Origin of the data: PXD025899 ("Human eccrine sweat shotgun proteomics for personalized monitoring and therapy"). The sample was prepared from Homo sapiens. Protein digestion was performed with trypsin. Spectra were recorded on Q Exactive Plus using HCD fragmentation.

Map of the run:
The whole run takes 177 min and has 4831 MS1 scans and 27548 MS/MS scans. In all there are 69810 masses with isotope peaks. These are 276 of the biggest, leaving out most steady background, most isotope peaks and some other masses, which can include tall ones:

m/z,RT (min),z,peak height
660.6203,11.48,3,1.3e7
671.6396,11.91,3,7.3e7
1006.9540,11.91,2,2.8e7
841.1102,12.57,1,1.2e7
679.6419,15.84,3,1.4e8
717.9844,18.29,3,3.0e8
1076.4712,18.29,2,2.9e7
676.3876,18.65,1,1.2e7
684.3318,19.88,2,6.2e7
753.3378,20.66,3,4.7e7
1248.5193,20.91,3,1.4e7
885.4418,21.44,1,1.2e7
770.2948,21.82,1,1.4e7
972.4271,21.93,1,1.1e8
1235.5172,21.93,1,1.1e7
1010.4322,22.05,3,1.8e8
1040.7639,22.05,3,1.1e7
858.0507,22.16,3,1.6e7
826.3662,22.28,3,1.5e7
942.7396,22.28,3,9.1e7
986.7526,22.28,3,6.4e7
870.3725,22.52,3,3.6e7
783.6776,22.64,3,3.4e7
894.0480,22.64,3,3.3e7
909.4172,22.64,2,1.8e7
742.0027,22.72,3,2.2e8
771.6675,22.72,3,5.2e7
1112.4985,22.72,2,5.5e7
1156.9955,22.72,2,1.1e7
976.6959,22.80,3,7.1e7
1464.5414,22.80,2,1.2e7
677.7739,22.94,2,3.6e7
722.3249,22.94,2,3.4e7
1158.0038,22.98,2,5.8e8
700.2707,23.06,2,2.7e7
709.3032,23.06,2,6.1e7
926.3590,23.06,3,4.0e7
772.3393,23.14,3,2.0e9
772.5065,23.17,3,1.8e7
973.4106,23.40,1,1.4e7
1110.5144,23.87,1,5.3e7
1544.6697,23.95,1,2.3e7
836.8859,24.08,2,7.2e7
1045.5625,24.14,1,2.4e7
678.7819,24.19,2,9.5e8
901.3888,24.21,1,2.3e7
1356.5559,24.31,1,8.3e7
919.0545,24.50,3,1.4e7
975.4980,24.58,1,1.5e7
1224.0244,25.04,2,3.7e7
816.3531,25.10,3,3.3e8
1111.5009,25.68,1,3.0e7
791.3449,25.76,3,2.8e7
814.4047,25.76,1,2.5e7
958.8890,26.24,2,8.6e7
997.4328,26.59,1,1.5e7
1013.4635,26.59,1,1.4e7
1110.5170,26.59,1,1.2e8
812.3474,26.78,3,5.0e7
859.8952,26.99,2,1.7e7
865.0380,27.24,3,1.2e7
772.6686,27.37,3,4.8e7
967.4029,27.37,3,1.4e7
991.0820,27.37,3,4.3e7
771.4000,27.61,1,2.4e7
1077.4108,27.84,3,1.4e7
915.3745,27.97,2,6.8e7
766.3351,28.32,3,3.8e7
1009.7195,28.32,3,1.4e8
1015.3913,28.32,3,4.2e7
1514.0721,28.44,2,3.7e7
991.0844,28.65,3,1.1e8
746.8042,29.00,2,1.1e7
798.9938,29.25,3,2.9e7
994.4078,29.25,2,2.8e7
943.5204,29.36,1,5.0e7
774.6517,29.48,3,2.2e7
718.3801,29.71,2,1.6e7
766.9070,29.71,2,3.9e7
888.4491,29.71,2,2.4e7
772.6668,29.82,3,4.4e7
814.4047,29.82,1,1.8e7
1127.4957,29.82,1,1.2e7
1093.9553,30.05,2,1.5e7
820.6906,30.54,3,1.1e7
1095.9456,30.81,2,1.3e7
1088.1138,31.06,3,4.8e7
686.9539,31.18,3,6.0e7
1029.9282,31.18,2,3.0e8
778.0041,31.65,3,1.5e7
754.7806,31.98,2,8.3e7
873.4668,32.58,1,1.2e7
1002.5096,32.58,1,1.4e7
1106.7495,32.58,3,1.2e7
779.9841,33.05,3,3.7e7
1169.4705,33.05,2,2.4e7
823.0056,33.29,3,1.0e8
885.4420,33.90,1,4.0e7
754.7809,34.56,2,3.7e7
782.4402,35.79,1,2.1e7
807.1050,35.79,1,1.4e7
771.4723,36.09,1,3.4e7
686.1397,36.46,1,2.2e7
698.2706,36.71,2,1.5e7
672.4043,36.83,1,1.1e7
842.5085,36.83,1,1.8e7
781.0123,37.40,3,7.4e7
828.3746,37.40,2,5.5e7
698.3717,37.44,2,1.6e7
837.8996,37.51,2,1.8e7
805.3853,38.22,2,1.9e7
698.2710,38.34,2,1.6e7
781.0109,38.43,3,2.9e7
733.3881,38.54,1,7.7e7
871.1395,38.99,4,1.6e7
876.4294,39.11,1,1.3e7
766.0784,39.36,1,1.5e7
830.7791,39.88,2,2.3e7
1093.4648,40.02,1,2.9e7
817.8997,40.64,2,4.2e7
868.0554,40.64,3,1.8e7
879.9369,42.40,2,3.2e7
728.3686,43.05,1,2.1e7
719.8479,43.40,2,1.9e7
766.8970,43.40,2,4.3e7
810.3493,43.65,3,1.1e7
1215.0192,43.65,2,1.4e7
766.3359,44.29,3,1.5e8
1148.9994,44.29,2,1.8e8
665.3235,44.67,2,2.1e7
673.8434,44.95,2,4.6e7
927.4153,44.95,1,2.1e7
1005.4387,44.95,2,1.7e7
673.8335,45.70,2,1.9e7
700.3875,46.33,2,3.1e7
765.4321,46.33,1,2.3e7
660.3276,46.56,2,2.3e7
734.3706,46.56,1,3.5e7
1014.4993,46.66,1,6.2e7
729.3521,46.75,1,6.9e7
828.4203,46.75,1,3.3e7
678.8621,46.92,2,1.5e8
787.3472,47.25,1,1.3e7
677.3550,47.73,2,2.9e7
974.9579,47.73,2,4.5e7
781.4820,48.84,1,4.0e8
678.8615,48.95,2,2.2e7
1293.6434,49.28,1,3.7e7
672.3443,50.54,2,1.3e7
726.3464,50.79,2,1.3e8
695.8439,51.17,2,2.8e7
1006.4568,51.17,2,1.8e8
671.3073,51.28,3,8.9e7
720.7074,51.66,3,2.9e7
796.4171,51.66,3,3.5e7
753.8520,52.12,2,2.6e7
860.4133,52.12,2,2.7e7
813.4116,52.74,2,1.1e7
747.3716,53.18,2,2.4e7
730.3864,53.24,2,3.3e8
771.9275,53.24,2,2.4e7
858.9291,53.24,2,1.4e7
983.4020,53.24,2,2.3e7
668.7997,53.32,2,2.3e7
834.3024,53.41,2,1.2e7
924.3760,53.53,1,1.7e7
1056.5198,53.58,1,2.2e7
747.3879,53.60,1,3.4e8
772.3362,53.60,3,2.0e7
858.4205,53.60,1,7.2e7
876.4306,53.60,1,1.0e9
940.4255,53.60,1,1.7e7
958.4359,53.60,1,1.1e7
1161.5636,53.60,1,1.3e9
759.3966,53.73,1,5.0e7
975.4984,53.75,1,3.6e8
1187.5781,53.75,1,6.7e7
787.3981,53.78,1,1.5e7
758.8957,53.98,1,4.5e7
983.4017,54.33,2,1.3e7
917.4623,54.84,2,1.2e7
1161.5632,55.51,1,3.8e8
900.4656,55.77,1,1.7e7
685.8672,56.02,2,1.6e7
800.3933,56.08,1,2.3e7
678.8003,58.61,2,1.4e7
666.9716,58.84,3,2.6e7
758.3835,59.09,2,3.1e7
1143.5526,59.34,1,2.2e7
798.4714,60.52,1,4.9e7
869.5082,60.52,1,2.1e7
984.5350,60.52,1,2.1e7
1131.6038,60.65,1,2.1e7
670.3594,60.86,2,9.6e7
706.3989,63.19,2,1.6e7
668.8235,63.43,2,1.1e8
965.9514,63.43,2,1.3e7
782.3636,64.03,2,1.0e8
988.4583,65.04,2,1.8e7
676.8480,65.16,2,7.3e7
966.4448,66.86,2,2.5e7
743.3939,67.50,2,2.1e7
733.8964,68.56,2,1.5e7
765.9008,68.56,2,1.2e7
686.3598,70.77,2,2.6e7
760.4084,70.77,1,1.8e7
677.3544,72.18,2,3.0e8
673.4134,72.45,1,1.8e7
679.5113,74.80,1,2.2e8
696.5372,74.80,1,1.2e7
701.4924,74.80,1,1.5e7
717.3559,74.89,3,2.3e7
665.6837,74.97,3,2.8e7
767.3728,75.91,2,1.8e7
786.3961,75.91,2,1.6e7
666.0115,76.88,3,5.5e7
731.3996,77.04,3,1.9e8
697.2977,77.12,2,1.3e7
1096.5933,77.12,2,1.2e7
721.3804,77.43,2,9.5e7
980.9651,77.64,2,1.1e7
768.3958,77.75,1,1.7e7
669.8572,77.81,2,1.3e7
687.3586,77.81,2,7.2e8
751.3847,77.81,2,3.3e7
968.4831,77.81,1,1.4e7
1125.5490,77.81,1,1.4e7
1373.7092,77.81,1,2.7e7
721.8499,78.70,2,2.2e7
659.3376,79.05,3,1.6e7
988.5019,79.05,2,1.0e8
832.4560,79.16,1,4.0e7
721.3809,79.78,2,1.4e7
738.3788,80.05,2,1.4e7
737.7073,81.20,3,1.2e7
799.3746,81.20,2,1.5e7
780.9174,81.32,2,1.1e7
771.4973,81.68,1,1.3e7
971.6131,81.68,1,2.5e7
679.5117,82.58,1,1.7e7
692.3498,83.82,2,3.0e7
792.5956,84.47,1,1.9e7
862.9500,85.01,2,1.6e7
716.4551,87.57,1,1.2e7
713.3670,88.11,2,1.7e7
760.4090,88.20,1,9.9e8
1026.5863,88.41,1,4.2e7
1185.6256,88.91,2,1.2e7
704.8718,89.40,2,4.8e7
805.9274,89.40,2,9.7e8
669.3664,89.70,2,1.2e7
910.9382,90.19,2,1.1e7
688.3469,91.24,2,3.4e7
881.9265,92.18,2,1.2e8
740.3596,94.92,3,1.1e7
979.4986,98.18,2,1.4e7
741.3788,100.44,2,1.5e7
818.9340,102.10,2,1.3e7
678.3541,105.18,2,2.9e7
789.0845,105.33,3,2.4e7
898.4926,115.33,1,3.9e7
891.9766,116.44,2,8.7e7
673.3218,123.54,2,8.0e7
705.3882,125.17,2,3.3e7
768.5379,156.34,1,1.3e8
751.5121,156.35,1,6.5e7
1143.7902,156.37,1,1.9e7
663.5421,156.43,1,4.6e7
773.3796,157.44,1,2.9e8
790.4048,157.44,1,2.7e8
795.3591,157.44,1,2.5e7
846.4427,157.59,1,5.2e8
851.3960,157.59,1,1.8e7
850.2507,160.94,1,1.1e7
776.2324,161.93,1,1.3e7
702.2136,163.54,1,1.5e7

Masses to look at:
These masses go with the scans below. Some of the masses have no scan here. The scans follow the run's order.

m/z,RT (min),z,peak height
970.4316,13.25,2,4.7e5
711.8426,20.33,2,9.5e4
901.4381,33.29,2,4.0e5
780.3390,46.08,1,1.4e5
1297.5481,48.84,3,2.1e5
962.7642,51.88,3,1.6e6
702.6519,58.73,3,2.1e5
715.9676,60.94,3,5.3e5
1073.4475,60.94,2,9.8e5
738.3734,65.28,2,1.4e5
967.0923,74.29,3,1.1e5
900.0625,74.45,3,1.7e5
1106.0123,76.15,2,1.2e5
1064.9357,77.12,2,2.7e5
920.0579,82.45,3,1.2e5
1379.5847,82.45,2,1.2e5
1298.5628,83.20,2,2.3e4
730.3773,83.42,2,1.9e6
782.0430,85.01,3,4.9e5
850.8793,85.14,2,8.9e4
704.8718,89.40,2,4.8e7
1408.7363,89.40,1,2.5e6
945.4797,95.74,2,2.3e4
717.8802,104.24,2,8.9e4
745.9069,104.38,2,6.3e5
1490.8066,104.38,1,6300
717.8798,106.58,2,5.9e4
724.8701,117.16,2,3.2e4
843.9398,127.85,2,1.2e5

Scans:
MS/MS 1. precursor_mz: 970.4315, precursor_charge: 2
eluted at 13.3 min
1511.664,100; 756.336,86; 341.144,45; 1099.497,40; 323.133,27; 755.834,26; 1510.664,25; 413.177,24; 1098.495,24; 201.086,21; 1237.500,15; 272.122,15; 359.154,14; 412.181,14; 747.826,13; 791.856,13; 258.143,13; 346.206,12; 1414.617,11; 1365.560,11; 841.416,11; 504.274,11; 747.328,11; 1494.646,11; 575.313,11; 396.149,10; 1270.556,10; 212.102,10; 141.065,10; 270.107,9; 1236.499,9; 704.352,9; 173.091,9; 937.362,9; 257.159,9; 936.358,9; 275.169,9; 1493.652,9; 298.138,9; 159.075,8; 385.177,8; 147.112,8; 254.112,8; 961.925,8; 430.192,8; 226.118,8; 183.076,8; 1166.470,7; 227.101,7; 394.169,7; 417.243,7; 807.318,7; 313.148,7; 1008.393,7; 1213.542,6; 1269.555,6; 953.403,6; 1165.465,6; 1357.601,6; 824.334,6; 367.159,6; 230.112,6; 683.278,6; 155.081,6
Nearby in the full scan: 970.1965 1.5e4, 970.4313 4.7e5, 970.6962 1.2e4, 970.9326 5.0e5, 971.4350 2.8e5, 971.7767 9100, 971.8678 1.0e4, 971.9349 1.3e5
Call: EAASAPGSGNPC[+57.0215]HEASAAQK
Conf.: 0.99
Marked peaks:
| m/z | ion |
|---|---|
| 141.065 | AS-H2O internal |
| 147.112 | y1 |
| 155.081 | PG internal |
| 159.075 | AS internal |
| 173.091 | a2 |
| 183.076 | b2-H2O |
| 201.086 | b2 |
| 212.102 | NP internal |
| 226.118 | APG internal |
| 230.112 | AAS internal |
| 254.112 | b3-H2O |
| 257.159 | y2-H2O |
| 258.143 | y2-NH3 |
| 272.122 | b3 |
| 275.169 | y2 |
| 313.148 | SAPG internal |
| 341.144 | b4-H2O |
| 346.206 | y3 |
| 359.154 | b4 |
| 412.181 | b5-H2O |
| 413.177 | PGSGN internal |
| 417.243 | y4 |
| 430.192 | b5 |
| 504.274 | y5 |
| 575.313 | y6 |
| 683.278 | b14²⁺ |
| 704.352 | y7 |
| 747.328 | y15-NH3²⁺ |
| 747.826 | y15-NH3²⁺ 13C |
| 755.834 | y15²⁺ |
| 824.334 | b18-H2O²⁺ |
| 841.416 | y8 |
| 1098.495 | y10 |
| 1236.499 | b13 |
| 1269.555 | y12 |
| 1510.664 | y15 |

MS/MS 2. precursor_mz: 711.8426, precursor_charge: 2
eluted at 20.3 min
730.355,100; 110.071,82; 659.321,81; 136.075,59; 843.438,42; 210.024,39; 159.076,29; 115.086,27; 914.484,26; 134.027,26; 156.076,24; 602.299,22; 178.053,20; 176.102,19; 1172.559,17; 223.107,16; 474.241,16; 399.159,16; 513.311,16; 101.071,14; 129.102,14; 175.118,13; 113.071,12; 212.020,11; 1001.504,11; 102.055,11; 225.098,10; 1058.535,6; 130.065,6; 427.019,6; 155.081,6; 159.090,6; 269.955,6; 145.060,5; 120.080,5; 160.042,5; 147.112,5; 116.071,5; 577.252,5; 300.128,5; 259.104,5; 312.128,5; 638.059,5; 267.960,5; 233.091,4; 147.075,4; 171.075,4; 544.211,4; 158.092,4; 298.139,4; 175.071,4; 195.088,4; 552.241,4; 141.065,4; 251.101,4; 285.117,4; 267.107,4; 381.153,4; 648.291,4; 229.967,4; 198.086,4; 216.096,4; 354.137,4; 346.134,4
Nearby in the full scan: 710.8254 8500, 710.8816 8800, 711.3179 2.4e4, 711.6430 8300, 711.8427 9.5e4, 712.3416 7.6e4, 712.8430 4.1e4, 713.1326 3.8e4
Call: YSGGGSALAGGAGGGAGR
Conf.: 0.99
Marked peaks:
| m/z | ion |
|---|---|
| 136.075 | Y immonium |
| 141.065 | SA-H2O internal |
| 145.060 | SG internal |
| 158.092 | y1-NH3 |
| 159.076 | SA internal |
| 175.118 | y1 |
| 198.086 | GSA-H2O internal |
| 216.096 | GSA internal |
| 223.107 | a2 |
| 233.091 | b2-H2O |
| 251.101 | b2 |
| 259.104 | SGGG internal |
| 474.241 | y6 |
| 602.299 | y8 |
| 659.321 | y9 |
| 730.355 | y10 |
| 843.438 | y11 |
| 914.484 | y12 |
| 1001.504 | y13 |
| 1058.535 | y14 |
| 1172.559 | y16 |

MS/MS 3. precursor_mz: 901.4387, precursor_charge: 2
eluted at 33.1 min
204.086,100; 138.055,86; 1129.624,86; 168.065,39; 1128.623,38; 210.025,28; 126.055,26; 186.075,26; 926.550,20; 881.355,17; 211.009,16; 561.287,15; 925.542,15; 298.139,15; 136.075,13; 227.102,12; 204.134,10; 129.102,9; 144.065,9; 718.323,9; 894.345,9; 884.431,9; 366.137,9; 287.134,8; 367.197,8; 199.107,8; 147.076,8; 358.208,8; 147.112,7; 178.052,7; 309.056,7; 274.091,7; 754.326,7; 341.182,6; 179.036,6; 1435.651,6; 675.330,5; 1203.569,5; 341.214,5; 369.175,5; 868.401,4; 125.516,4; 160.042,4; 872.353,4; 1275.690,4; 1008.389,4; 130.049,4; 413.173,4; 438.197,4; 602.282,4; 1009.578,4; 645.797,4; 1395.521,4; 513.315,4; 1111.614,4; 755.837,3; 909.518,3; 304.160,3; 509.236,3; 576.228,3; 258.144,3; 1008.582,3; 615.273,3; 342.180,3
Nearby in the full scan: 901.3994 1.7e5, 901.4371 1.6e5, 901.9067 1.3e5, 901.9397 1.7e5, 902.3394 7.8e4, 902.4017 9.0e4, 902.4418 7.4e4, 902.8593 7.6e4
Call: LLNINPNK plus an N-glycan near 876 Da; its composition is open
Conf.: 0.90
Marked peaks:
| m/z | ion |
|---|---|
| 129.102 | y1-H2O |
| 138.055 | ox HexNAc fragment |
| 144.065 | ox HexNAc fragment |
| 147.112 | y1 |
| 168.065 | ox HexNAc-2H2O |
| 186.075 | ox HexNAc-H2O |
| 204.086 | ox HexNAc |
| 341.182 | y3-NH3 |
| 341.214 | b3 |
| 358.208 | y3 |
| 366.137 | ox HexHexNAc |
| 925.542 | Y0 |
| 1128.623 | Y1 |

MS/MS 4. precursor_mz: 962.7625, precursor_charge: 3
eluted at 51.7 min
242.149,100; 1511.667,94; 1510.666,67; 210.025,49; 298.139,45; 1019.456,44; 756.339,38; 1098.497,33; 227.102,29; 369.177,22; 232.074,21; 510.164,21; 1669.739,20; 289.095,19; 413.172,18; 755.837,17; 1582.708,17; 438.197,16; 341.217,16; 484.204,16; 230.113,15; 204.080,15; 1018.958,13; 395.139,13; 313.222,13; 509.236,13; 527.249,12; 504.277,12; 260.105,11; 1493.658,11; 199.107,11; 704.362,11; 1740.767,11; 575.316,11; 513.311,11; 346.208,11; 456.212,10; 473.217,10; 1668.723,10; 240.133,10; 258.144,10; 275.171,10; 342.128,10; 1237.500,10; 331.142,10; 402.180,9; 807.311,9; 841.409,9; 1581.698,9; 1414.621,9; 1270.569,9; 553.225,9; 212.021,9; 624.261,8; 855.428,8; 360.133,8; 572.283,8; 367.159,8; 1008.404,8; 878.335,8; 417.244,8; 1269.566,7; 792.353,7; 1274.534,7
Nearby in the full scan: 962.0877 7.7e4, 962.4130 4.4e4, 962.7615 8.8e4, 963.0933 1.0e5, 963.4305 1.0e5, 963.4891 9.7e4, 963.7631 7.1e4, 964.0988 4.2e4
Relative to scan 1, this peptide measures about 946.42 Da heavier. Recurring here: scan 1's y5, y6, y7, y8, y10, y12, y15 and y15²⁺.
Call: GALVC[+57.0215]AYDPEAASAPGSGNPC[+57.0215]HEASAAQK
Conf.: 0.99
Marked peaks:
| m/z | ion |
|---|---|
| 230.113 | AAS internal |
| 242.149 | b3 |
| 258.144 | y2-NH3 |
| 275.171 | y2 |
| 298.139 | PEA internal |
| 313.222 | a4 |
| 331.142 | VC[+57.0215]A internal |
| 341.217 | b4 |
| 342.128 | DPE internal |
| 346.208 | y3 |
| 369.177 | PEAA internal |
| 395.139 | C[+57.0215]AY internal |
| 417.244 | y4 |
| 504.277 | y5 |
| 510.164 | C[+57.0215]AYD internal |
| 572.283 | b6 |
| 575.316 | y6 |
| 704.362 | y7 |
| 755.837 | y15²⁺ |
| 841.409 | y8 |
| 1018.958 | y21²⁺ |
| 1098.497 | y10 |
| 1269.566 | y12 |
| 1270.569 | y12 13C |
| 1493.658 | y15-NH3 |
| 1510.666 | y15 |
| 1511.667 | y15 13C |
| 1581.698 | y16 |
| 1582.708 | y16 13C |
| 1668.723 | y17 |
| 1669.739 | y17 13C |

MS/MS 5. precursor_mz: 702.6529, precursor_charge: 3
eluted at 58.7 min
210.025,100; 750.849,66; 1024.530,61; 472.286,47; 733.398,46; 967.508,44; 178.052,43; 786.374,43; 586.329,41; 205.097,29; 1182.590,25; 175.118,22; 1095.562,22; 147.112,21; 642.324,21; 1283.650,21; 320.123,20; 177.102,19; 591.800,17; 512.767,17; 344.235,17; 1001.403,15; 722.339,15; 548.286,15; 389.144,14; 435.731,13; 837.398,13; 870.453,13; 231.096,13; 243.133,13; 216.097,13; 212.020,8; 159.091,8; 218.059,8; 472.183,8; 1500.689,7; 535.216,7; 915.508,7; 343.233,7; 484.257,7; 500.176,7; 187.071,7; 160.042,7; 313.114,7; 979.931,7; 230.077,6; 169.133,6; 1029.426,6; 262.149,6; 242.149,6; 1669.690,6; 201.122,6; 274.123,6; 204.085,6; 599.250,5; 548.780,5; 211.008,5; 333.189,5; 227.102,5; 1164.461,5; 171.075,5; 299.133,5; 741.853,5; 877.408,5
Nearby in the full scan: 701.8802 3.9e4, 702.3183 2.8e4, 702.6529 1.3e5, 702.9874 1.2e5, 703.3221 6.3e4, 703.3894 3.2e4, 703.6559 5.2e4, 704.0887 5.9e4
Call: FGDNTAGC[+57.0215]TSAGPHFNPLSR
Conf.: 0.99
Marked peaks:
| m/z | ion |
|---|---|
| 175.118 | y1 |
| 177.102 | a2 |
| 201.122 | LS internal |
| 205.097 | b2 |
| 216.097 | NT internal |
| 218.059 | GC[+57.0215] internal |
| 230.077 | DN internal |
| 262.149 | y2 |
| 320.123 | b3 |
| 435.731 | y7²⁺ |
| 472.286 | y4 |
| 484.257 | y8²⁺ |
| 512.767 | y9²⁺ |
| 535.216 | b5 |
| 548.286 | y10²⁺ |
| 586.329 | y5 |
| 591.800 | y11²⁺ |
| 642.324 | y12²⁺ |
| 722.339 | y13²⁺ |
| 733.398 | y6 |
| 741.853 | y14-H2O²⁺ |
| 750.849 | y14²⁺ |
| 786.374 | y15²⁺ |
| 870.453 | y7 |
| 967.508 | y8 |
| 979.931 | y19²⁺ |
| 1024.530 | y9 |
| 1095.562 | y10 |
| 1182.590 | y11 |
| 1283.650 | y12 |
| 1500.689 | y14 |

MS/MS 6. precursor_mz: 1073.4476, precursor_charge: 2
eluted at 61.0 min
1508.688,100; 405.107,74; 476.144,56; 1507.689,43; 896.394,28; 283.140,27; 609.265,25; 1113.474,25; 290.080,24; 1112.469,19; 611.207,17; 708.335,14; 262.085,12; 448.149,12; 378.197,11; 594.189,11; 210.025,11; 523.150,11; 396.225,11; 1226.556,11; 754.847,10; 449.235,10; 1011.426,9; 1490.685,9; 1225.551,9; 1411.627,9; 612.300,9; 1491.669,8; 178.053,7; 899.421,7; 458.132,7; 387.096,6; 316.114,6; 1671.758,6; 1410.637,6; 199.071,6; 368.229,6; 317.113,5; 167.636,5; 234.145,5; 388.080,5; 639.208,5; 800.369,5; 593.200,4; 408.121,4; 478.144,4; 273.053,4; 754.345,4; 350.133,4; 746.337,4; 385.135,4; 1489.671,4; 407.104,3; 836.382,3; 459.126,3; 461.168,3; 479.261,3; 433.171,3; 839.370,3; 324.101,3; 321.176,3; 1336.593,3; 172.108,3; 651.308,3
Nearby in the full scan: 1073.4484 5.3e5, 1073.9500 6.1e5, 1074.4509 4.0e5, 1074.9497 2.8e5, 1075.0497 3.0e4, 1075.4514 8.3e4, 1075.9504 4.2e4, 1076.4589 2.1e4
Call: C[+57.0215]EDAYPGQITDGMVC[+57.0215]AGSSK
Conf.: 0.99
Marked peaks:
| m/z | ion |
|---|---|
| 234.145 | y2 |
| 262.085 | a2 |
| 283.140 | PGQ internal |
| 290.080 | b2 |
| 316.114 | EDA internal |
| 321.176 | y3 |
| 350.133 | DAY internal |
| 378.197 | y4 |
| 387.096 | b3-H2O |
| 396.225 | PGQI internal |
| 405.107 | b3 |
| 448.149 | a4 |
| 449.235 | y5 |
| 458.132 | b4-H2O |
| 476.144 | b4 |
| 609.265 | y6 |
| 612.300 | PGQITD internal |
| 639.208 | b5 |
| 708.335 | y7 |
| 754.345 | y15²⁺ |
| 839.370 | y8 |
| 896.394 | y9 |
| 1011.426 | y10 |
| 1112.469 | y11 |
| 1113.474 | y11 13C |
| 1225.551 | y12 |
| 1226.556 | y12 13C |
| 1336.593 | y13-NH3 |
| 1410.637 | y14 |
| 1489.671 | y15-H2O |
| 1507.689 | y15 |

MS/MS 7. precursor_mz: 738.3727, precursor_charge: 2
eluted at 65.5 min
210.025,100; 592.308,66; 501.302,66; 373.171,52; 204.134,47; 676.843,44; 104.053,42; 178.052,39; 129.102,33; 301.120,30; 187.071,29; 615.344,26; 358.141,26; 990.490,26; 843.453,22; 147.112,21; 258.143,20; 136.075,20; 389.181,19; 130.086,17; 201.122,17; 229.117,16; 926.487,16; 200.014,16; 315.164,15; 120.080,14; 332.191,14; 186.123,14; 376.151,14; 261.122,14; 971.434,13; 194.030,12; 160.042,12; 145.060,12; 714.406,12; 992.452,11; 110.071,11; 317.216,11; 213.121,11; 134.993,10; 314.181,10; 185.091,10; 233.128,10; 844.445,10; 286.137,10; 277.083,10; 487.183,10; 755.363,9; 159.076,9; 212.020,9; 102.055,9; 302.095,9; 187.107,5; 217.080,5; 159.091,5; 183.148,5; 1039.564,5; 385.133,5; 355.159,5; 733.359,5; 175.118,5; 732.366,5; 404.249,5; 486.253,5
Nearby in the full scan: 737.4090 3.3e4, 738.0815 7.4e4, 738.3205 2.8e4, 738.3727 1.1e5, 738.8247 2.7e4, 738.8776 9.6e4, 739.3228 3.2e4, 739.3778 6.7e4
Call: SGLDIM[+15.9949]EVNPSLGK
Conf.: 0.99
Marked peaks:
| m/z | ion |
|---|---|
| 102.055 | E immonium |
| 104.053 | M immonium |
| 129.102 | y1-H2O |
| 130.086 | y1-NH3 |
| 145.060 | b2 |
| 147.112 | y1 |
| 186.123 | y2-H2O |
| 187.107 | y2-NH3 |
| 204.134 | y2 |
| 258.143 | b3 |
| 286.137 | GLD internal |
| 317.216 | y3 |
| 355.159 | b4-H2O |
| 373.171 | b4 |
| 376.151 | DIM[+15.9949] internal |
| 404.249 | y4 |
| 486.253 | b5 |
| 501.302 | y5 |
| 615.344 | y6 |
| 714.406 | y7 |
| 843.453 | y8 |
| 926.487 | y9-CH4SO |
| 990.490 | y9 |

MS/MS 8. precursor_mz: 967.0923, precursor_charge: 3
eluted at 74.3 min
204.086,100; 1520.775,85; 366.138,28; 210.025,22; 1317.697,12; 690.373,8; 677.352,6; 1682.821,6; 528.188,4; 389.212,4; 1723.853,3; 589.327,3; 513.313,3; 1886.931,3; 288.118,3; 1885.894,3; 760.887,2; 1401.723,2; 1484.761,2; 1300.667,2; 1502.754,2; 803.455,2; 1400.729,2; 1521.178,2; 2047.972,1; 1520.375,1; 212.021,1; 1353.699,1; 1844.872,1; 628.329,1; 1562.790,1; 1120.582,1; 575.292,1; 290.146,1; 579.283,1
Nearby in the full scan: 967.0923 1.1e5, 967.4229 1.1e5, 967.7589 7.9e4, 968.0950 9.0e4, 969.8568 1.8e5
Call: TGEIN[+1581.5551]ITSIVDR
Conf.: 0.90
Marked peaks:
| m/z | ion |
|---|---|
| 204.086 | ox HexNAc |
| 288.118 | b3 |
| 290.146 | y2 |
| 366.138 | ox HexHexNAc |
| 389.212 | y3 |
| 528.188 | ox Hex2HexNAc |
| 575.292 | Y2³⁺ |
| 589.327 | y5 |
| 628.329 | b6 |
| 690.373 | y6 |
| 760.887 | Y1²⁺ |
| 803.455 | y7 |
| 1317.697 | Y0 |
| 1520.775 | Y1 |
| 1723.853 | Y2 |
| 1885.894 | Y3 |
| 2047.972 | Y4 |

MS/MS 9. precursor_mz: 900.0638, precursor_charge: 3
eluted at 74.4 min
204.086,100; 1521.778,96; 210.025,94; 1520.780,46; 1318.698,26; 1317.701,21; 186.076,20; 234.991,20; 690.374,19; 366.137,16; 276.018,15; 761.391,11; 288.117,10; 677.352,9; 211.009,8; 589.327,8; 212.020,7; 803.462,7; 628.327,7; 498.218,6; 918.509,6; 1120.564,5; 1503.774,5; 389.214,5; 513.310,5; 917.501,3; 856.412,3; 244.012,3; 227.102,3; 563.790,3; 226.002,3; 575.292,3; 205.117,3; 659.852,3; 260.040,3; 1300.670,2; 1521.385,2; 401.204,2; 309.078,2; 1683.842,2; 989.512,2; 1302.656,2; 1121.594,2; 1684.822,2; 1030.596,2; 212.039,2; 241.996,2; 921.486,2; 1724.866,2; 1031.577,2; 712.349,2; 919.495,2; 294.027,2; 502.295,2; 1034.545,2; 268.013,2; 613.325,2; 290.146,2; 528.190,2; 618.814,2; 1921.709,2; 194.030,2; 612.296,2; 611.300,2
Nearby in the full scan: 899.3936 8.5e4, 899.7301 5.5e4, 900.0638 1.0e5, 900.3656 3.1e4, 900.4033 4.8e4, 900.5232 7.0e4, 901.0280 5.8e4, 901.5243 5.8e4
Call: TGEIN[+1378.4757]ITSIVDR via the M+2 peak
Conf.: 0.90
Marked peaks:
| m/z | ion |
|---|---|
| 186.076 | ox HexNAc-H2O |
| 204.086 | ox HexNAc |
| 288.117 | b3 |
| 290.146 | y2 |
| 366.137 | ox HexHexNAc |
| 389.214 | y3 |
| 401.204 | b4 |
| 498.218 | b5-NH3 |
| 502.295 | y4 |
| 528.190 | ox Hex2HexNAc |
| 575.292 | Y2³⁺ |
| 589.327 | y5 |
| 611.300 | b6-NH3 |
| 628.327 | b6 |
| 690.374 | y6 |
| 712.349 | b7-NH3 |
| 803.462 | y7 |
| 917.501 | y8 |
| 918.509 | y8 13C |
| 1030.596 | y9 |
| 1317.701 | Y0 |
| 1318.698 | Y0 13C |
| 1520.780 | Y1 |
| 1521.778 | Y1 13C |

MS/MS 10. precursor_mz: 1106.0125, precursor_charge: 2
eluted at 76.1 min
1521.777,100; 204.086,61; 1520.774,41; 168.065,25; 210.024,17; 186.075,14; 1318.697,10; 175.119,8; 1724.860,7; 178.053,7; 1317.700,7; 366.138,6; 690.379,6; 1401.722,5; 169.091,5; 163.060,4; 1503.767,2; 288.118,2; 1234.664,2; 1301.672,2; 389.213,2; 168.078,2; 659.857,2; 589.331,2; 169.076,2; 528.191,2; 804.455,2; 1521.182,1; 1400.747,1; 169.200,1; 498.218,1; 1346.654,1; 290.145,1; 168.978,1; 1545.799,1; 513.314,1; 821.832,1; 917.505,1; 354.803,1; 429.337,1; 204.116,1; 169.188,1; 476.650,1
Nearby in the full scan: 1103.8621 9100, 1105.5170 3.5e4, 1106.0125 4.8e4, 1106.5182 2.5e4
Call: TGEIN[+892.3172]ITSIVDR via the M+1 peak
Conf.: 0.90
Marked peaks:
| m/z | ion |
|---|---|
| 168.065 | ox HexNAc-2H2O |
| 175.119 | y1 |
| 186.075 | ox HexNAc-H2O |
| 204.086 | ox HexNAc |
| 288.118 | b3 |
| 290.145 | y2 |
| 366.138 | ox HexHexNAc |
| 389.213 | y3 |
| 498.218 | b5-NH3 |
| 528.191 | ox Hex2HexNAc |
| 589.331 | y5 |
| 690.379 | y6 |
| 917.505 | y8 |
| 1317.700 | Y0 |
| 1318.697 | Y0 13C |
| 1520.774 | Y1 |
| 1521.777 | Y1 13C |

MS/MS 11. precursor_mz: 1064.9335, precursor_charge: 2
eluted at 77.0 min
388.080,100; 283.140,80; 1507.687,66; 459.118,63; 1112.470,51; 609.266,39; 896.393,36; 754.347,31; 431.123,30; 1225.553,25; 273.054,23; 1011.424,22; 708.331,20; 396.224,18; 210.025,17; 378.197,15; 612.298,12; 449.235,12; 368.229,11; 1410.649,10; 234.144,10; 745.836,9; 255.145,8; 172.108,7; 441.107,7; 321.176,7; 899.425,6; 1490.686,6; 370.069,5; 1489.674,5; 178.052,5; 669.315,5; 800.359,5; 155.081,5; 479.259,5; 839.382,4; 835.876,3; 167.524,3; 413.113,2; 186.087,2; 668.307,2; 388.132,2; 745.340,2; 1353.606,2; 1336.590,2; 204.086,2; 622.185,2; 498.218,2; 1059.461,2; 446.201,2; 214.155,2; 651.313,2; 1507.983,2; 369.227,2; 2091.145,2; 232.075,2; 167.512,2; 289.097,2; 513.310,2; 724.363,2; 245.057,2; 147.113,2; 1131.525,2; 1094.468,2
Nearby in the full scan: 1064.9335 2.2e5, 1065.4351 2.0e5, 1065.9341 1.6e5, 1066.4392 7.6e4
Relative to scan 6, this peptide measures about 17.03 Da lighter. Shared peaks include scan 6's y7, y8, y9, y10, y11, y12, y15 and y15²⁺. Shifted by that mass: scan 6's b2 to 273.054, b3 to 388.080, b4 to 459.118, b5 to 622.185.
Call: C[+39.9949]EDAYPGQITDGMVC[+57.0215]AGSSK
Conf.: 0.75
Other contenders: other 0.25
Marked peaks:
| m/z | ion |
|---|---|
| 147.113 | y1 |
| 155.081 | PG internal |
| 186.087 | GQ internal |
| 232.075 | C[+57.0215]A internal |
| 234.144 | y2 |
| 245.057 | a2 |
| 273.054 | b2 |
| 283.140 | PGQ internal |
| 289.097 | C[+57.0215]AG internal |
| 321.176 | y3 |
| 370.069 | b3-H2O |
| 378.197 | y4 |
| 388.080 | b3 |
| 396.224 | PGQI internal |
| 431.123 | a4 |
| 441.107 | b4-H2O |
| 446.201 | YPGQ internal |
| 449.235 | y5 |
| 459.118 | b4 |
| 609.266 | y6 |
| 612.298 | PGQITD internal |
| 622.185 | b5 |
| 668.307 | y13-H2O²⁺ |
| 708.331 | y7 |
| 745.340 | y15-H2O²⁺ |
| 745.836 | y15-NH3²⁺ |
| 754.347 | y15²⁺ |
| 835.876 | y16²⁺ |
| 839.382 | y8 |
| 896.393 | y9 |
| 1011.424 | y10 |
| 1094.468 | y11-H2O |
| 1112.470 | y11 |
| 1225.553 | y12 |
| 1336.590 | y13-NH3 |
| 1353.606 | y13 |
| 1489.674 | y15-H2O |
| 1490.686 | y15-H2O 13C |
| 1507.687 | y15 |

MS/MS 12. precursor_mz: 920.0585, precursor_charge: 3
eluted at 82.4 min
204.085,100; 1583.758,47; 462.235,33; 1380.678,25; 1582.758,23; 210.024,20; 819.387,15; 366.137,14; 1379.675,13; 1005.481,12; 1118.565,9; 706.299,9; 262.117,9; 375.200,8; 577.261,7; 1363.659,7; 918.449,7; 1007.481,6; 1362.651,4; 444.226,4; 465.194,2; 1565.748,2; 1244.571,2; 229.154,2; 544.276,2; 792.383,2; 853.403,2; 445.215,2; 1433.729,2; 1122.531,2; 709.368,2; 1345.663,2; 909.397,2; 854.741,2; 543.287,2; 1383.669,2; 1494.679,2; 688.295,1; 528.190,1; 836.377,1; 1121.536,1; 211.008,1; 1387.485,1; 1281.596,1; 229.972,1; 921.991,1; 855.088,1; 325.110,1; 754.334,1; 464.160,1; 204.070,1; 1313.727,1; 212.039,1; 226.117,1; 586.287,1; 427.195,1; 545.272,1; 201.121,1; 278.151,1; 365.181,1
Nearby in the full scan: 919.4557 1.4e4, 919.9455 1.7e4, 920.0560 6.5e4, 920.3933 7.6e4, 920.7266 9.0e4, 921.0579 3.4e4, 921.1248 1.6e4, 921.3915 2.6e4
Call: FN[+1378.4757]LSVIEDPSMK
Conf.: 0.90
Marked peaks:
| m/z | ion |
|---|---|
| 201.121 | LS internal |
| 204.085 | ox HexNAc |
| 262.117 | b2 |
| 278.151 | y2 |
| 365.181 | y3 |
| 366.137 | ox HexHexNAc |
| 375.200 | b3 |
| 444.226 | b4-H2O |
| 462.235 | b4 |
| 528.190 | ox Hex2HexNAc |
| 543.287 | b5-H2O |
| 544.276 | b5-NH3 |
| 577.261 | y5 |
| 688.295 | y6-H2O |
| 706.299 | y6 |
| 819.387 | y7 |
| 918.449 | b8 |
| 1005.481 | y9 |
| 1118.565 | y10 |
| 1379.675 | Y0 |
| 1582.758 | Y1 |

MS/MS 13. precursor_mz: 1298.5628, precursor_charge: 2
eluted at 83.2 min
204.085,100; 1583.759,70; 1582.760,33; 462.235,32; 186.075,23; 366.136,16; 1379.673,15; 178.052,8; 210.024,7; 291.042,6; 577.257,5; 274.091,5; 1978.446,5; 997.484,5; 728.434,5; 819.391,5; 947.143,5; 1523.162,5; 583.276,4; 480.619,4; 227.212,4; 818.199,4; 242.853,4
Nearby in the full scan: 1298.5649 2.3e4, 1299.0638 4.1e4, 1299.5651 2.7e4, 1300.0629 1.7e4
Call: FN[+1216.4229]LSVIEDPSMK
Conf.: 0.90
Marked peaks:
| m/z | ion |
|---|---|
| 186.075 | ox HexNAc-H2O |
| 204.085 | ox HexNAc |
| 366.136 | ox HexHexNAc |
| 462.235 | b4 |
| 577.257 | y5 |
| 819.391 | y7 |
| 997.484 | b9-H2O |
| 1379.673 | Y0 |
| 1582.760 | Y1 |

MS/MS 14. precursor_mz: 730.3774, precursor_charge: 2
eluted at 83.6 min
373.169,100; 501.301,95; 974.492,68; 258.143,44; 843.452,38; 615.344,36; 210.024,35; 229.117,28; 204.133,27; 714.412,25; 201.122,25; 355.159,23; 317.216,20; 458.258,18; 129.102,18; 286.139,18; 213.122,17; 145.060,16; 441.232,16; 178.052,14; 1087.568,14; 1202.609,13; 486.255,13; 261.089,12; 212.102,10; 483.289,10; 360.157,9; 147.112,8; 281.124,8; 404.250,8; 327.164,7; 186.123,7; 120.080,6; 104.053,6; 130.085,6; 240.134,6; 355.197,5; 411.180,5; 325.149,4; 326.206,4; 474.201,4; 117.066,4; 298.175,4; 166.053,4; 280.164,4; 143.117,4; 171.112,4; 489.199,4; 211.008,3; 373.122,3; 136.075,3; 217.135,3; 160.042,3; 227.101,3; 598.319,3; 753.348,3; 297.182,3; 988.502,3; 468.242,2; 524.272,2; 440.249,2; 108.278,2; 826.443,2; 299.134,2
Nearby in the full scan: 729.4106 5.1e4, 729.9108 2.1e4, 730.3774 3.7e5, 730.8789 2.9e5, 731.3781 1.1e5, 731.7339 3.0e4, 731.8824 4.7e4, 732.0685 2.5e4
Against scan 7, the neutral mass is about 15.99 Da lighter. Shared peaks include that scan's y1, y2, y3, y4, y5, y6, y7 and y8. Moved by the same mass: that scan's y9 to 974.492.
Call: SGLDIMEVNPSLGK
Conf.: 0.99
Marked peaks:
| m/z | ion |
|---|---|
| 104.053 | M immonium |
| 117.066 | a2 |
| 129.102 | y1-H2O |
| 130.085 | y1-NH3 |
| 143.117 | GL-CO internal |
| 145.060 | b2 |
| 147.112 | y1 |
| 171.112 | GL internal |
| 186.123 | y2-H2O |
| 201.122 | SL internal |
| 204.133 | y2 |
| 212.102 | NP internal |
| 229.117 | LD internal |
| 240.134 | b3-H2O |
| 258.143 | b3 |
| 261.089 | ME internal |
| 280.164 | PSL-H2O internal |
| 281.124 | NPS-H2O internal |
| 286.139 | GLD internal |
| 298.175 | PSL internal |
| 299.134 | NPS internal |
| 317.216 | y3 |
| 355.159 | b4-H2O |
| 355.197 | PSLG internal |
| 360.157 | DIM internal |
| 373.169 | b4 |
| 404.250 | y4 |
| 458.258 | a5 |
| 468.242 | b5-H2O |
| 474.201 | MEVN internal |
| 483.289 | y5-H2O |
| 486.255 | b5 |
| 489.199 | DIME internal |
| 501.301 | y5 |
| 598.319 | y6-NH3 |
| 615.344 | y6 |
| 714.412 | y7 |
| 843.452 | y8 |
| 974.492 | y9 |
| 1087.568 | y10 |
| 1202.609 | y11 |

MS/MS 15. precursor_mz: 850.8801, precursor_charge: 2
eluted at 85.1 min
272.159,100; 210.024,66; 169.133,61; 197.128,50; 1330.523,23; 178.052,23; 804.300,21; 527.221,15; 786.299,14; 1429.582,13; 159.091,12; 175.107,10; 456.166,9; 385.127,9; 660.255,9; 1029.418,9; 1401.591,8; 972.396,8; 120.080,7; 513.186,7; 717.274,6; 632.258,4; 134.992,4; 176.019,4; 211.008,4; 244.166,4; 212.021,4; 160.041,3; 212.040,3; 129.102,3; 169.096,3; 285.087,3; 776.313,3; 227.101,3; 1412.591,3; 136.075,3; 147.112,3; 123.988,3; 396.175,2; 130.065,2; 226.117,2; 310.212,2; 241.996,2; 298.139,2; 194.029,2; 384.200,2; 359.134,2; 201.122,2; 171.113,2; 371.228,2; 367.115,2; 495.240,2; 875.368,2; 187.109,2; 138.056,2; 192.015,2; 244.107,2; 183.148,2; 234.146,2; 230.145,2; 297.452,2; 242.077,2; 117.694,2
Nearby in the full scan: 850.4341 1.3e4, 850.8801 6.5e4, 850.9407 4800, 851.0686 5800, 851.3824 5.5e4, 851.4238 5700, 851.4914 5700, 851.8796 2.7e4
Call: SC[+57.0215]HAGFGSPAGWDVPVG
Conf.: 0.99
Marked peaks:
| m/z | ion |
|---|---|
| 120.080 | F immonium |
| 159.091 | W immonium |
| 169.096 | PA internal |
| 169.133 | VP-CO internal |
| 175.107 | y2 |
| 197.128 | VP internal |
| 226.117 | PAG internal |
| 244.107 | GW internal |
| 272.159 | y3 |
| 359.134 | GWD internal |
| 367.115 | b3-H2O |
| 371.228 | y4 |
| 385.127 | b3 |
| 456.166 | b4 |
| 513.186 | b5 |
| 527.221 | PAGWD internal |
| 632.258 | a6 |
| 660.255 | b6 |
| 717.274 | b7 |
| 776.313 | a8 |
| 786.299 | b8-H2O |
| 804.300 | b8 |
| 972.396 | b10 |
| 1029.418 | b11 |
| 1330.523 | b13 |
| 1401.591 | a14 |
| 1429.582 | b14 |

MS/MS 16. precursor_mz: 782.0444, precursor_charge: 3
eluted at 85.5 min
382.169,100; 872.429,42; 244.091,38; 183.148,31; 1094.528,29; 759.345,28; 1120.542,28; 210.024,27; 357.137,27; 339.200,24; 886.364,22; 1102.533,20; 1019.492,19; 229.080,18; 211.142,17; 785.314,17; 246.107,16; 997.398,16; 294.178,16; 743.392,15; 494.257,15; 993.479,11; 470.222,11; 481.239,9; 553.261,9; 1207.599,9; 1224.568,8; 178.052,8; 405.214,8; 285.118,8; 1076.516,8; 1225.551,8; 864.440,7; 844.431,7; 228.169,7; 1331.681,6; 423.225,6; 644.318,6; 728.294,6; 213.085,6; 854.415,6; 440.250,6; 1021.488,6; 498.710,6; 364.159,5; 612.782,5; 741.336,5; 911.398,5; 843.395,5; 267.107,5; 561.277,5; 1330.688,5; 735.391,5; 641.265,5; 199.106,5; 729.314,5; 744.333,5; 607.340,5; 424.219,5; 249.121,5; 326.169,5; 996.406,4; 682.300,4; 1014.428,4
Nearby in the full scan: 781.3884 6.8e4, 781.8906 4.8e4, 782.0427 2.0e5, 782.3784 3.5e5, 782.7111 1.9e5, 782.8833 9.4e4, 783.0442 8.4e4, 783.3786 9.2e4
Call: KGLSEEDIFTPLQTGSC[+57.0215]VPEH
Conf.: 0.99
Marked peaks:
| m/z | ion |
|---|---|
| 183.148 | PL-CO internal |
| 199.106 | TP internal |
| 211.142 | PL internal |
| 246.107 | TGS internal |
| 249.121 | FT internal |
| 267.107 | y2-H2O |
| 285.118 | y2 |
| 326.169 | VPE internal |
| 339.200 | PLQ internal |
| 364.159 | y3-H2O |
| 382.169 | y3 |
| 440.250 | TPLQ internal |
| 481.239 | y4 |
| 498.710 | y9-H2O²⁺ |
| 612.782 | y11²⁺ |
| 641.265 | y5 |
| 644.318 | b6 |
| 728.294 | y6 |
| 741.336 | b7-H2O |
| 759.345 | b7 |
| 785.314 | y7 |
| 844.431 | a8 |
| 854.415 | b8-H2O |
| 872.429 | b8 |
| 886.364 | y8 |
| 996.406 | y9-H2O |
| 997.398 | y9-NH3 |
| 1014.428 | y9 |
| 1019.492 | b9 |
| 1021.488 | b19-H2O²⁺ |
| 1102.533 | b10-H2O |
| 1120.542 | b10 |
| 1224.568 | y11 |
| 1330.688 | b12 |
| 1331.681 | b12 13C |

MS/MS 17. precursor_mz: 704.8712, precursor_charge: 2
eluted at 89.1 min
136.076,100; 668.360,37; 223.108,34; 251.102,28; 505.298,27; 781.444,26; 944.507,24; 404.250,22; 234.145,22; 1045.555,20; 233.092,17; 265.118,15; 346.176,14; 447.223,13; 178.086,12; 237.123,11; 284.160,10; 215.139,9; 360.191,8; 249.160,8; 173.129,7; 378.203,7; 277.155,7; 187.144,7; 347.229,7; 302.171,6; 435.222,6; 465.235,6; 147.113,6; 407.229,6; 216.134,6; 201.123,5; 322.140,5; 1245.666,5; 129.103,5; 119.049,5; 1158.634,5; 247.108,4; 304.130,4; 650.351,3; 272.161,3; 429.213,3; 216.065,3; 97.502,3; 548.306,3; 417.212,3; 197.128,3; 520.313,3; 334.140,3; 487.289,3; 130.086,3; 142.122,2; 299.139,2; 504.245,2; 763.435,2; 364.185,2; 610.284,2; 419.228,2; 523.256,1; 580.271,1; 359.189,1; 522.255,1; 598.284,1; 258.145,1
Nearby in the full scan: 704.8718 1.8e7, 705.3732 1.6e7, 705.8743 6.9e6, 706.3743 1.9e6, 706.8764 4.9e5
Call: YSLTYIYTGLSK
Conf.: 0.99
Marked peaks:
| m/z | ion |
|---|---|
| 129.103 | y1-H2O |
| 130.086 | y1-NH3 |
| 136.076 | Y immonium |
| 147.113 | y1 |
| 173.129 | SL-CO internal |
| 187.144 | LT-CO internal |
| 197.128 | LT-H2O internal |
| 201.123 | SL internal |
| 215.139 | LT internal |
| 216.134 | y2-H2O |
| 223.108 | a2 |
| 233.092 | b2-H2O |
| 234.145 | y2 |
| 237.123 | TY-CO internal |
| 247.108 | TY-H2O internal |
| 249.160 | YI-CO internal |
| 251.102 | b2 |
| 258.145 | GLS internal |
| 265.118 | TY internal |
| 272.161 | TGL internal |
| 277.155 | YI internal |
| 284.160 | SLT-H2O internal |
| 302.171 | SLT internal |
| 304.130 | YTG-H2O internal |
| 322.140 | YTG internal |
| 346.176 | b3-H2O |
| 347.229 | y3 |
| 359.189 | TGLS internal |
| 360.191 | LTY-H2O internal |
| 364.185 | b3 |
| 378.203 | LTY internal |
| 404.250 | y4 |
| 435.222 | IYTG internal |
| 447.223 | b4-H2O |
| 465.235 | b4 |
| 487.289 | y5-H2O |
| 505.298 | y5 |
| 610.284 | b5-H2O |
| 650.351 | y6-H2O |
| 668.360 | y6 |
| 763.435 | y7-H2O |
| 781.444 | y7 |
| 944.507 | y8 |
| 1045.555 | y9 |
| 1158.634 | y10 |
| 1245.666 | y11 |

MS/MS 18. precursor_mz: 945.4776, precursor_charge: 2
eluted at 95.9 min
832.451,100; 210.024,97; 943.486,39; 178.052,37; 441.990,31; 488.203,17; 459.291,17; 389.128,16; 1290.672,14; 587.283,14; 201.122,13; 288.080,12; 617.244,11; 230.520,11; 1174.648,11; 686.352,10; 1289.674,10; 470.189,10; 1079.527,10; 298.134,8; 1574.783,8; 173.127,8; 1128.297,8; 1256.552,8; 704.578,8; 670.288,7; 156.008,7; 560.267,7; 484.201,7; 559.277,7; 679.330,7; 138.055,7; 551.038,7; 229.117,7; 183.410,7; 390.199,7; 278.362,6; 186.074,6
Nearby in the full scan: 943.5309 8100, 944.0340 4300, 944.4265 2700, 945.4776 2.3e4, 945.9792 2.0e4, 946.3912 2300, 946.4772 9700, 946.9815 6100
Call: VTDGDLDTLQPFENVVK
Conf.: 0.90
Marked peaks:
| m/z | ion |
|---|---|
| 173.127 | a2 |
| 201.122 | b2 |
| 288.080 | DGD internal |
| 298.134 | b3-H2O |
| 389.128 | TDGD internal |
| 459.291 | y4 |
| 470.189 | b5-H2O |
| 488.203 | b5 |
| 587.283 | PFENV internal |
| 686.352 | PFENVV internal |
| 832.451 | y7 |
| 943.486 | y8-NH3 |
| 1174.648 | y10 |
| 1289.674 | y11 |
| 1290.672 | y11 13C |
| 1574.783 | y14 |

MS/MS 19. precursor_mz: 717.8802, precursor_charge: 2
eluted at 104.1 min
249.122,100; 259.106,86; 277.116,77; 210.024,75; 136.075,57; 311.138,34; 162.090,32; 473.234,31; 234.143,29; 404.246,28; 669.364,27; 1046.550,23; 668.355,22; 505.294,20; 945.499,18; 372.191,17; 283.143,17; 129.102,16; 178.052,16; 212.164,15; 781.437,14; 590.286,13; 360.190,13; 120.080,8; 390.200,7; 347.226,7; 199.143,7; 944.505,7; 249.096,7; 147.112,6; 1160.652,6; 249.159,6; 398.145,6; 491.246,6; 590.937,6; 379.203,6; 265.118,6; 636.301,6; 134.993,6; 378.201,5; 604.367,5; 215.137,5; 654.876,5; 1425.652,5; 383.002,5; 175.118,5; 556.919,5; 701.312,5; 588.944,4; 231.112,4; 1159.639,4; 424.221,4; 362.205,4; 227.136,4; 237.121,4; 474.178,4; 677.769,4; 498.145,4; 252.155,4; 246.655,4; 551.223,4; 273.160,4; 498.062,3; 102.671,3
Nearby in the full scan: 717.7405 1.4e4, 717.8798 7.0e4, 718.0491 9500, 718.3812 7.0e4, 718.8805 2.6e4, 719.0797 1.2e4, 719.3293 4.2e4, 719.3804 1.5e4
Relative to scan 17, the neutral mass is about 26.02 Da heavier. Shared peaks include that scan's y1, y2, y3, y4, y5, y6, y7 and y8. Moved by the same mass: that scan's b2 to 277.116, b3 to 390.200, b4 to 491.246.
Call: [+26.0157]-YSLTYIYTGLSK
Conf.: 0.90
Marked peaks:
| m/z | ion |
|---|---|
| 129.102 | y1-H2O |
| 136.075 | Y immonium |
| 147.112 | y1 |
| 162.090 | a1 |
| 215.137 | LT internal |
| 234.143 | y2 |
| 237.121 | TY-CO internal |
| 249.122 | a2 |
| 259.106 | b2-H2O |
| 265.118 | TY internal |
| 277.116 | b2 |
| 347.226 | y3 |
| 360.190 | LTY-H2O internal |
| 362.205 | a3 |
| 372.191 | b3-H2O |
| 378.201 | LTY internal |
| 390.200 | b3 |
| 404.246 | y4 |
| 473.234 | b4-H2O |
| 491.246 | b4 |
| 505.294 | y5 |
| 636.301 | b5-H2O |
| 668.355 | y6 |
| 781.437 | y7 |
| 944.505 | y8 |

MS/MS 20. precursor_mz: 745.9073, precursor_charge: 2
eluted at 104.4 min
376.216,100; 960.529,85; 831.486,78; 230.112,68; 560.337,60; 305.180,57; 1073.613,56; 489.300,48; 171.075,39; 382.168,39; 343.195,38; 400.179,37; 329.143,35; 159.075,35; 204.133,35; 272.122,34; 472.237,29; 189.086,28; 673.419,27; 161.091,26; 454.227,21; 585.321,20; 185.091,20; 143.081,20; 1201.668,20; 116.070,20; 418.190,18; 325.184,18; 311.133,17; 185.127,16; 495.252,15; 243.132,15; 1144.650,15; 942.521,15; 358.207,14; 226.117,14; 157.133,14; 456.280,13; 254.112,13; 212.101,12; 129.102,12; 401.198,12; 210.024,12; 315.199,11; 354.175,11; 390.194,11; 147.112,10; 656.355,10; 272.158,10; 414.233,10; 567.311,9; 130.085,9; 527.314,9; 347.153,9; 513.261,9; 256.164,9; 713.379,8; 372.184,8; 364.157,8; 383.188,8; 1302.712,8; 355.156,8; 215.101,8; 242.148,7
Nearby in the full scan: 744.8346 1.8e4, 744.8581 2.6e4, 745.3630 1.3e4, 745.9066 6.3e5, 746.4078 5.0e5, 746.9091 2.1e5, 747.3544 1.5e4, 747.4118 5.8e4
Call: STTGALESAIAIATGK
Conf.: 0.99
Marked peaks:
| m/z | ion |
|---|---|
| 129.102 | y1-H2O |
| 130.085 | y1-NH3 |
| 147.112 | y1 |
| 157.133 | AL-CO internal |
| 159.075 | TG internal |
| 161.091 | a2 |
| 171.075 | b2-H2O |
| 185.127 | AL internal |
| 189.086 | b2 |
| 204.133 | y2 |
| 212.101 | TGA-H2O internal |
| 230.112 | TGA internal |
| 242.148 | GAL internal |
| 243.132 | LE internal |
| 256.164 | AIA internal |
| 272.122 | b3-H2O |
| 272.158 | SAI internal |
| 305.180 | y3 |
| 329.143 | b4-H2O |
| 343.195 | TGAL internal |
| 347.153 | b4 |
| 358.207 | y4-H2O |
| 376.216 | y4 |
| 390.194 | a5 |
| 400.179 | b5-H2O |
| 401.198 | ALES internal |
| 418.190 | b5 |
| 489.300 | y5 |
| 513.261 | b6-H2O |
| 560.337 | y6 |
| 673.419 | y7 |
| 831.486 | y9 |
| 942.521 | y10-H2O |
| 960.529 | y10 |
| 1073.613 | y11 |
| 1144.650 | y12 |
| 1201.668 | y13 |
| 1302.712 | y14 |

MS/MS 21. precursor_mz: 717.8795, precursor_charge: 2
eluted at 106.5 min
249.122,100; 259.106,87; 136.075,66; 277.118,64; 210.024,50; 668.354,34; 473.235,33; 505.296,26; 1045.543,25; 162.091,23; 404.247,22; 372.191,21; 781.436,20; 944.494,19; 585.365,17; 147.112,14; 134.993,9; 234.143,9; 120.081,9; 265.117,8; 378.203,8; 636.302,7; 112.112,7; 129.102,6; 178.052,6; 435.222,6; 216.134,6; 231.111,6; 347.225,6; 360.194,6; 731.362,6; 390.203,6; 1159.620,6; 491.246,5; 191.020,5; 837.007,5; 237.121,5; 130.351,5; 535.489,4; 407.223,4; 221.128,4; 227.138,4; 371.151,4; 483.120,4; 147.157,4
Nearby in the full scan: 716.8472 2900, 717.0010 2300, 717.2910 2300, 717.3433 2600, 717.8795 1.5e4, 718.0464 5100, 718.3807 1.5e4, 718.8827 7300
The same precursor as scan 19, but 2 min later. Recurring here: that scan's y1, y2, y3, y4, y5, y6, y7 and y8.
Call: [+26.0157]-YSLTYIYTGLSK
Conf.: 0.90
Marked peaks:
| m/z | ion |
|---|---|
| 129.102 | y1-H2O |
| 136.075 | Y immonium |
| 147.112 | y1 |
| 162.091 | a1 |
| 216.134 | y2-H2O |
| 234.143 | y2 |
| 237.121 | TY-CO internal |
| 249.122 | a2 |
| 259.106 | b2-H2O |
| 265.117 | TY internal |
| 277.118 | b2 |
| 347.225 | y3 |
| 372.191 | b3-H2O |
| 390.203 | b3 |
| 404.247 | y4 |
| 435.222 | IYTG internal |
| 473.235 | b4-H2O |
| 491.246 | b4 |
| 505.296 | y5 |
| 636.302 | b5-H2O |
| 668.354 | y6 |
| 781.436 | y7 |
| 944.494 | y8 |
| 1045.543 | y9 |

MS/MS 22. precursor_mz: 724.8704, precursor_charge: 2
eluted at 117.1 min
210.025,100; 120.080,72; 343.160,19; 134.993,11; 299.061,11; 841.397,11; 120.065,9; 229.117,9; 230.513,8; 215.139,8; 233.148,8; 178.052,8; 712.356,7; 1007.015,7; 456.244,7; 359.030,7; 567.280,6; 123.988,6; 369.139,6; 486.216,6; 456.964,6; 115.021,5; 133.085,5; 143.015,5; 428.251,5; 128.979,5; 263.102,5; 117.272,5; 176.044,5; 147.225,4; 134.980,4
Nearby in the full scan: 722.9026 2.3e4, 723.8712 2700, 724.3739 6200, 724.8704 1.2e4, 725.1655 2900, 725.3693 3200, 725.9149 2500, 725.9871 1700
Call: LDNLQQEIDFLT
Conf.: 0.99
Marked peaks:
| m/z | ion |
|---|---|
| 120.065 | y1 |
| 120.080 | F immonium |
| 215.139 | y2-H2O |
| 229.117 | b2 |
| 233.148 | y2 |
| 263.102 | DF internal |
| 343.160 | b3 |
| 428.251 | a4 |
| 456.244 | b4 |
| 486.216 | QEID internal |
| 567.280 | b5-NH3 |
| 712.356 | b6 |
| 841.397 | b7 |

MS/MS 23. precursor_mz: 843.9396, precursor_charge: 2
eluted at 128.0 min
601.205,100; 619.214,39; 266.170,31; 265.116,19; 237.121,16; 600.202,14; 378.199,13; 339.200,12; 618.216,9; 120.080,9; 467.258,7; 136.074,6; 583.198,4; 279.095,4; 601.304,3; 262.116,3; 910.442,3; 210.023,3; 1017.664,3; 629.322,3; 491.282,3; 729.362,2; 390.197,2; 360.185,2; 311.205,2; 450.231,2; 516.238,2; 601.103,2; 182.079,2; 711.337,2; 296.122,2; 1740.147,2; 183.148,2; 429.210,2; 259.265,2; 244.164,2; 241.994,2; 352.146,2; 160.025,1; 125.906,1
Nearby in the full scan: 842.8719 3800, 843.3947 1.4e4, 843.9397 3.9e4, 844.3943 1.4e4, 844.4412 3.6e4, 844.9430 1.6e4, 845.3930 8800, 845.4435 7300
Call: TYLISSIPLQGAFNY
Conf.: 0.80
Other contenders: other 0.20
Marked peaks:
| m/z | ion |
|---|---|
| 120.080 | F immonium |
| 136.074 | Y immonium |
| 182.079 | y1 |
| 237.121 | a2 |
| 265.116 | b2 |
| 279.095 | y2-NH3 |
| 296.122 | y2 |
| 339.200 | PLQ internal |
| 360.185 | b3-H2O |
| 378.199 | b3 |
| 467.258 | PLQGA internal |
| 491.282 | b4 |

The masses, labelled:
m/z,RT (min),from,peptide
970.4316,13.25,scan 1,EAASAPGSGNPC[+57.0215]HEASAAQK
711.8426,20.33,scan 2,YSGGGSALAGGAGGGAGR
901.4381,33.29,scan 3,"LLNINPNK with an N-glycan of about 876 Da, composition not settled"
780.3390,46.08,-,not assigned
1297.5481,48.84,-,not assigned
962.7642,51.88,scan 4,GALVC[+57.0215]AYDPEAASAPGSGNPC[+57.0215]HEASAAQK
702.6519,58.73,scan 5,FGDNTAGC[+57.0215]TSAGPHFNPLSR
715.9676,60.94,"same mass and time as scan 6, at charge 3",C[+57.0215]EDAYPGQITDGMVC[+57.0215]AGSSK
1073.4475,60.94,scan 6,C[+57.0215]EDAYPGQITDGMVC[+57.0215]AGSSK
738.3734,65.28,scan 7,SGLDIM[+15.9949]EVNPSLGK
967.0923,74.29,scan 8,TGEIN[+1581.5551]ITSIVDR
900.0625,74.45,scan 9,TGEIN[+1378.4757]ITSIVDR via the M+2 peak
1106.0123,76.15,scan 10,TGEIN[+892.3172]ITSIVDR via the M+1 peak
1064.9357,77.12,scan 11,C[+39.9949]EDAYPGQITDGMVC[+57.0215]AGSSK (uncertain)
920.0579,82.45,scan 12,FN[+1378.4757]LSVIEDPSMK
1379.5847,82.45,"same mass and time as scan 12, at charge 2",FN[+1378.4757]LSVIEDPSMK
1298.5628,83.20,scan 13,FN[+1216.4229]LSVIEDPSMK
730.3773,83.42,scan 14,SGLDIMEVNPSLGK
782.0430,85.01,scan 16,KGLSEEDIFTPLQTGSC[+57.0215]VPEH
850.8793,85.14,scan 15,SC[+57.0215]HAGFGSPAGWDVPVG
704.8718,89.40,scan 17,YSLTYIYTGLSK
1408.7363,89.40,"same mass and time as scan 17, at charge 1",YSLTYIYTGLSK
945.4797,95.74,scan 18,VTDGDLDTLQPFENVVK
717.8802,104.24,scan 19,[+26.0157]-YSLTYIYTGLSK
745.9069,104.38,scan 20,STTGALESAIAIATGK
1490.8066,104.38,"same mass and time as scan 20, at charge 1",STTGALESAIAIATGK
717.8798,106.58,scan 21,[+26.0157]-YSLTYIYTGLSK
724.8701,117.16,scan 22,LDNLQQEIDFLT
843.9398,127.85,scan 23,TYLISSIPLQGAFNY (uncertain)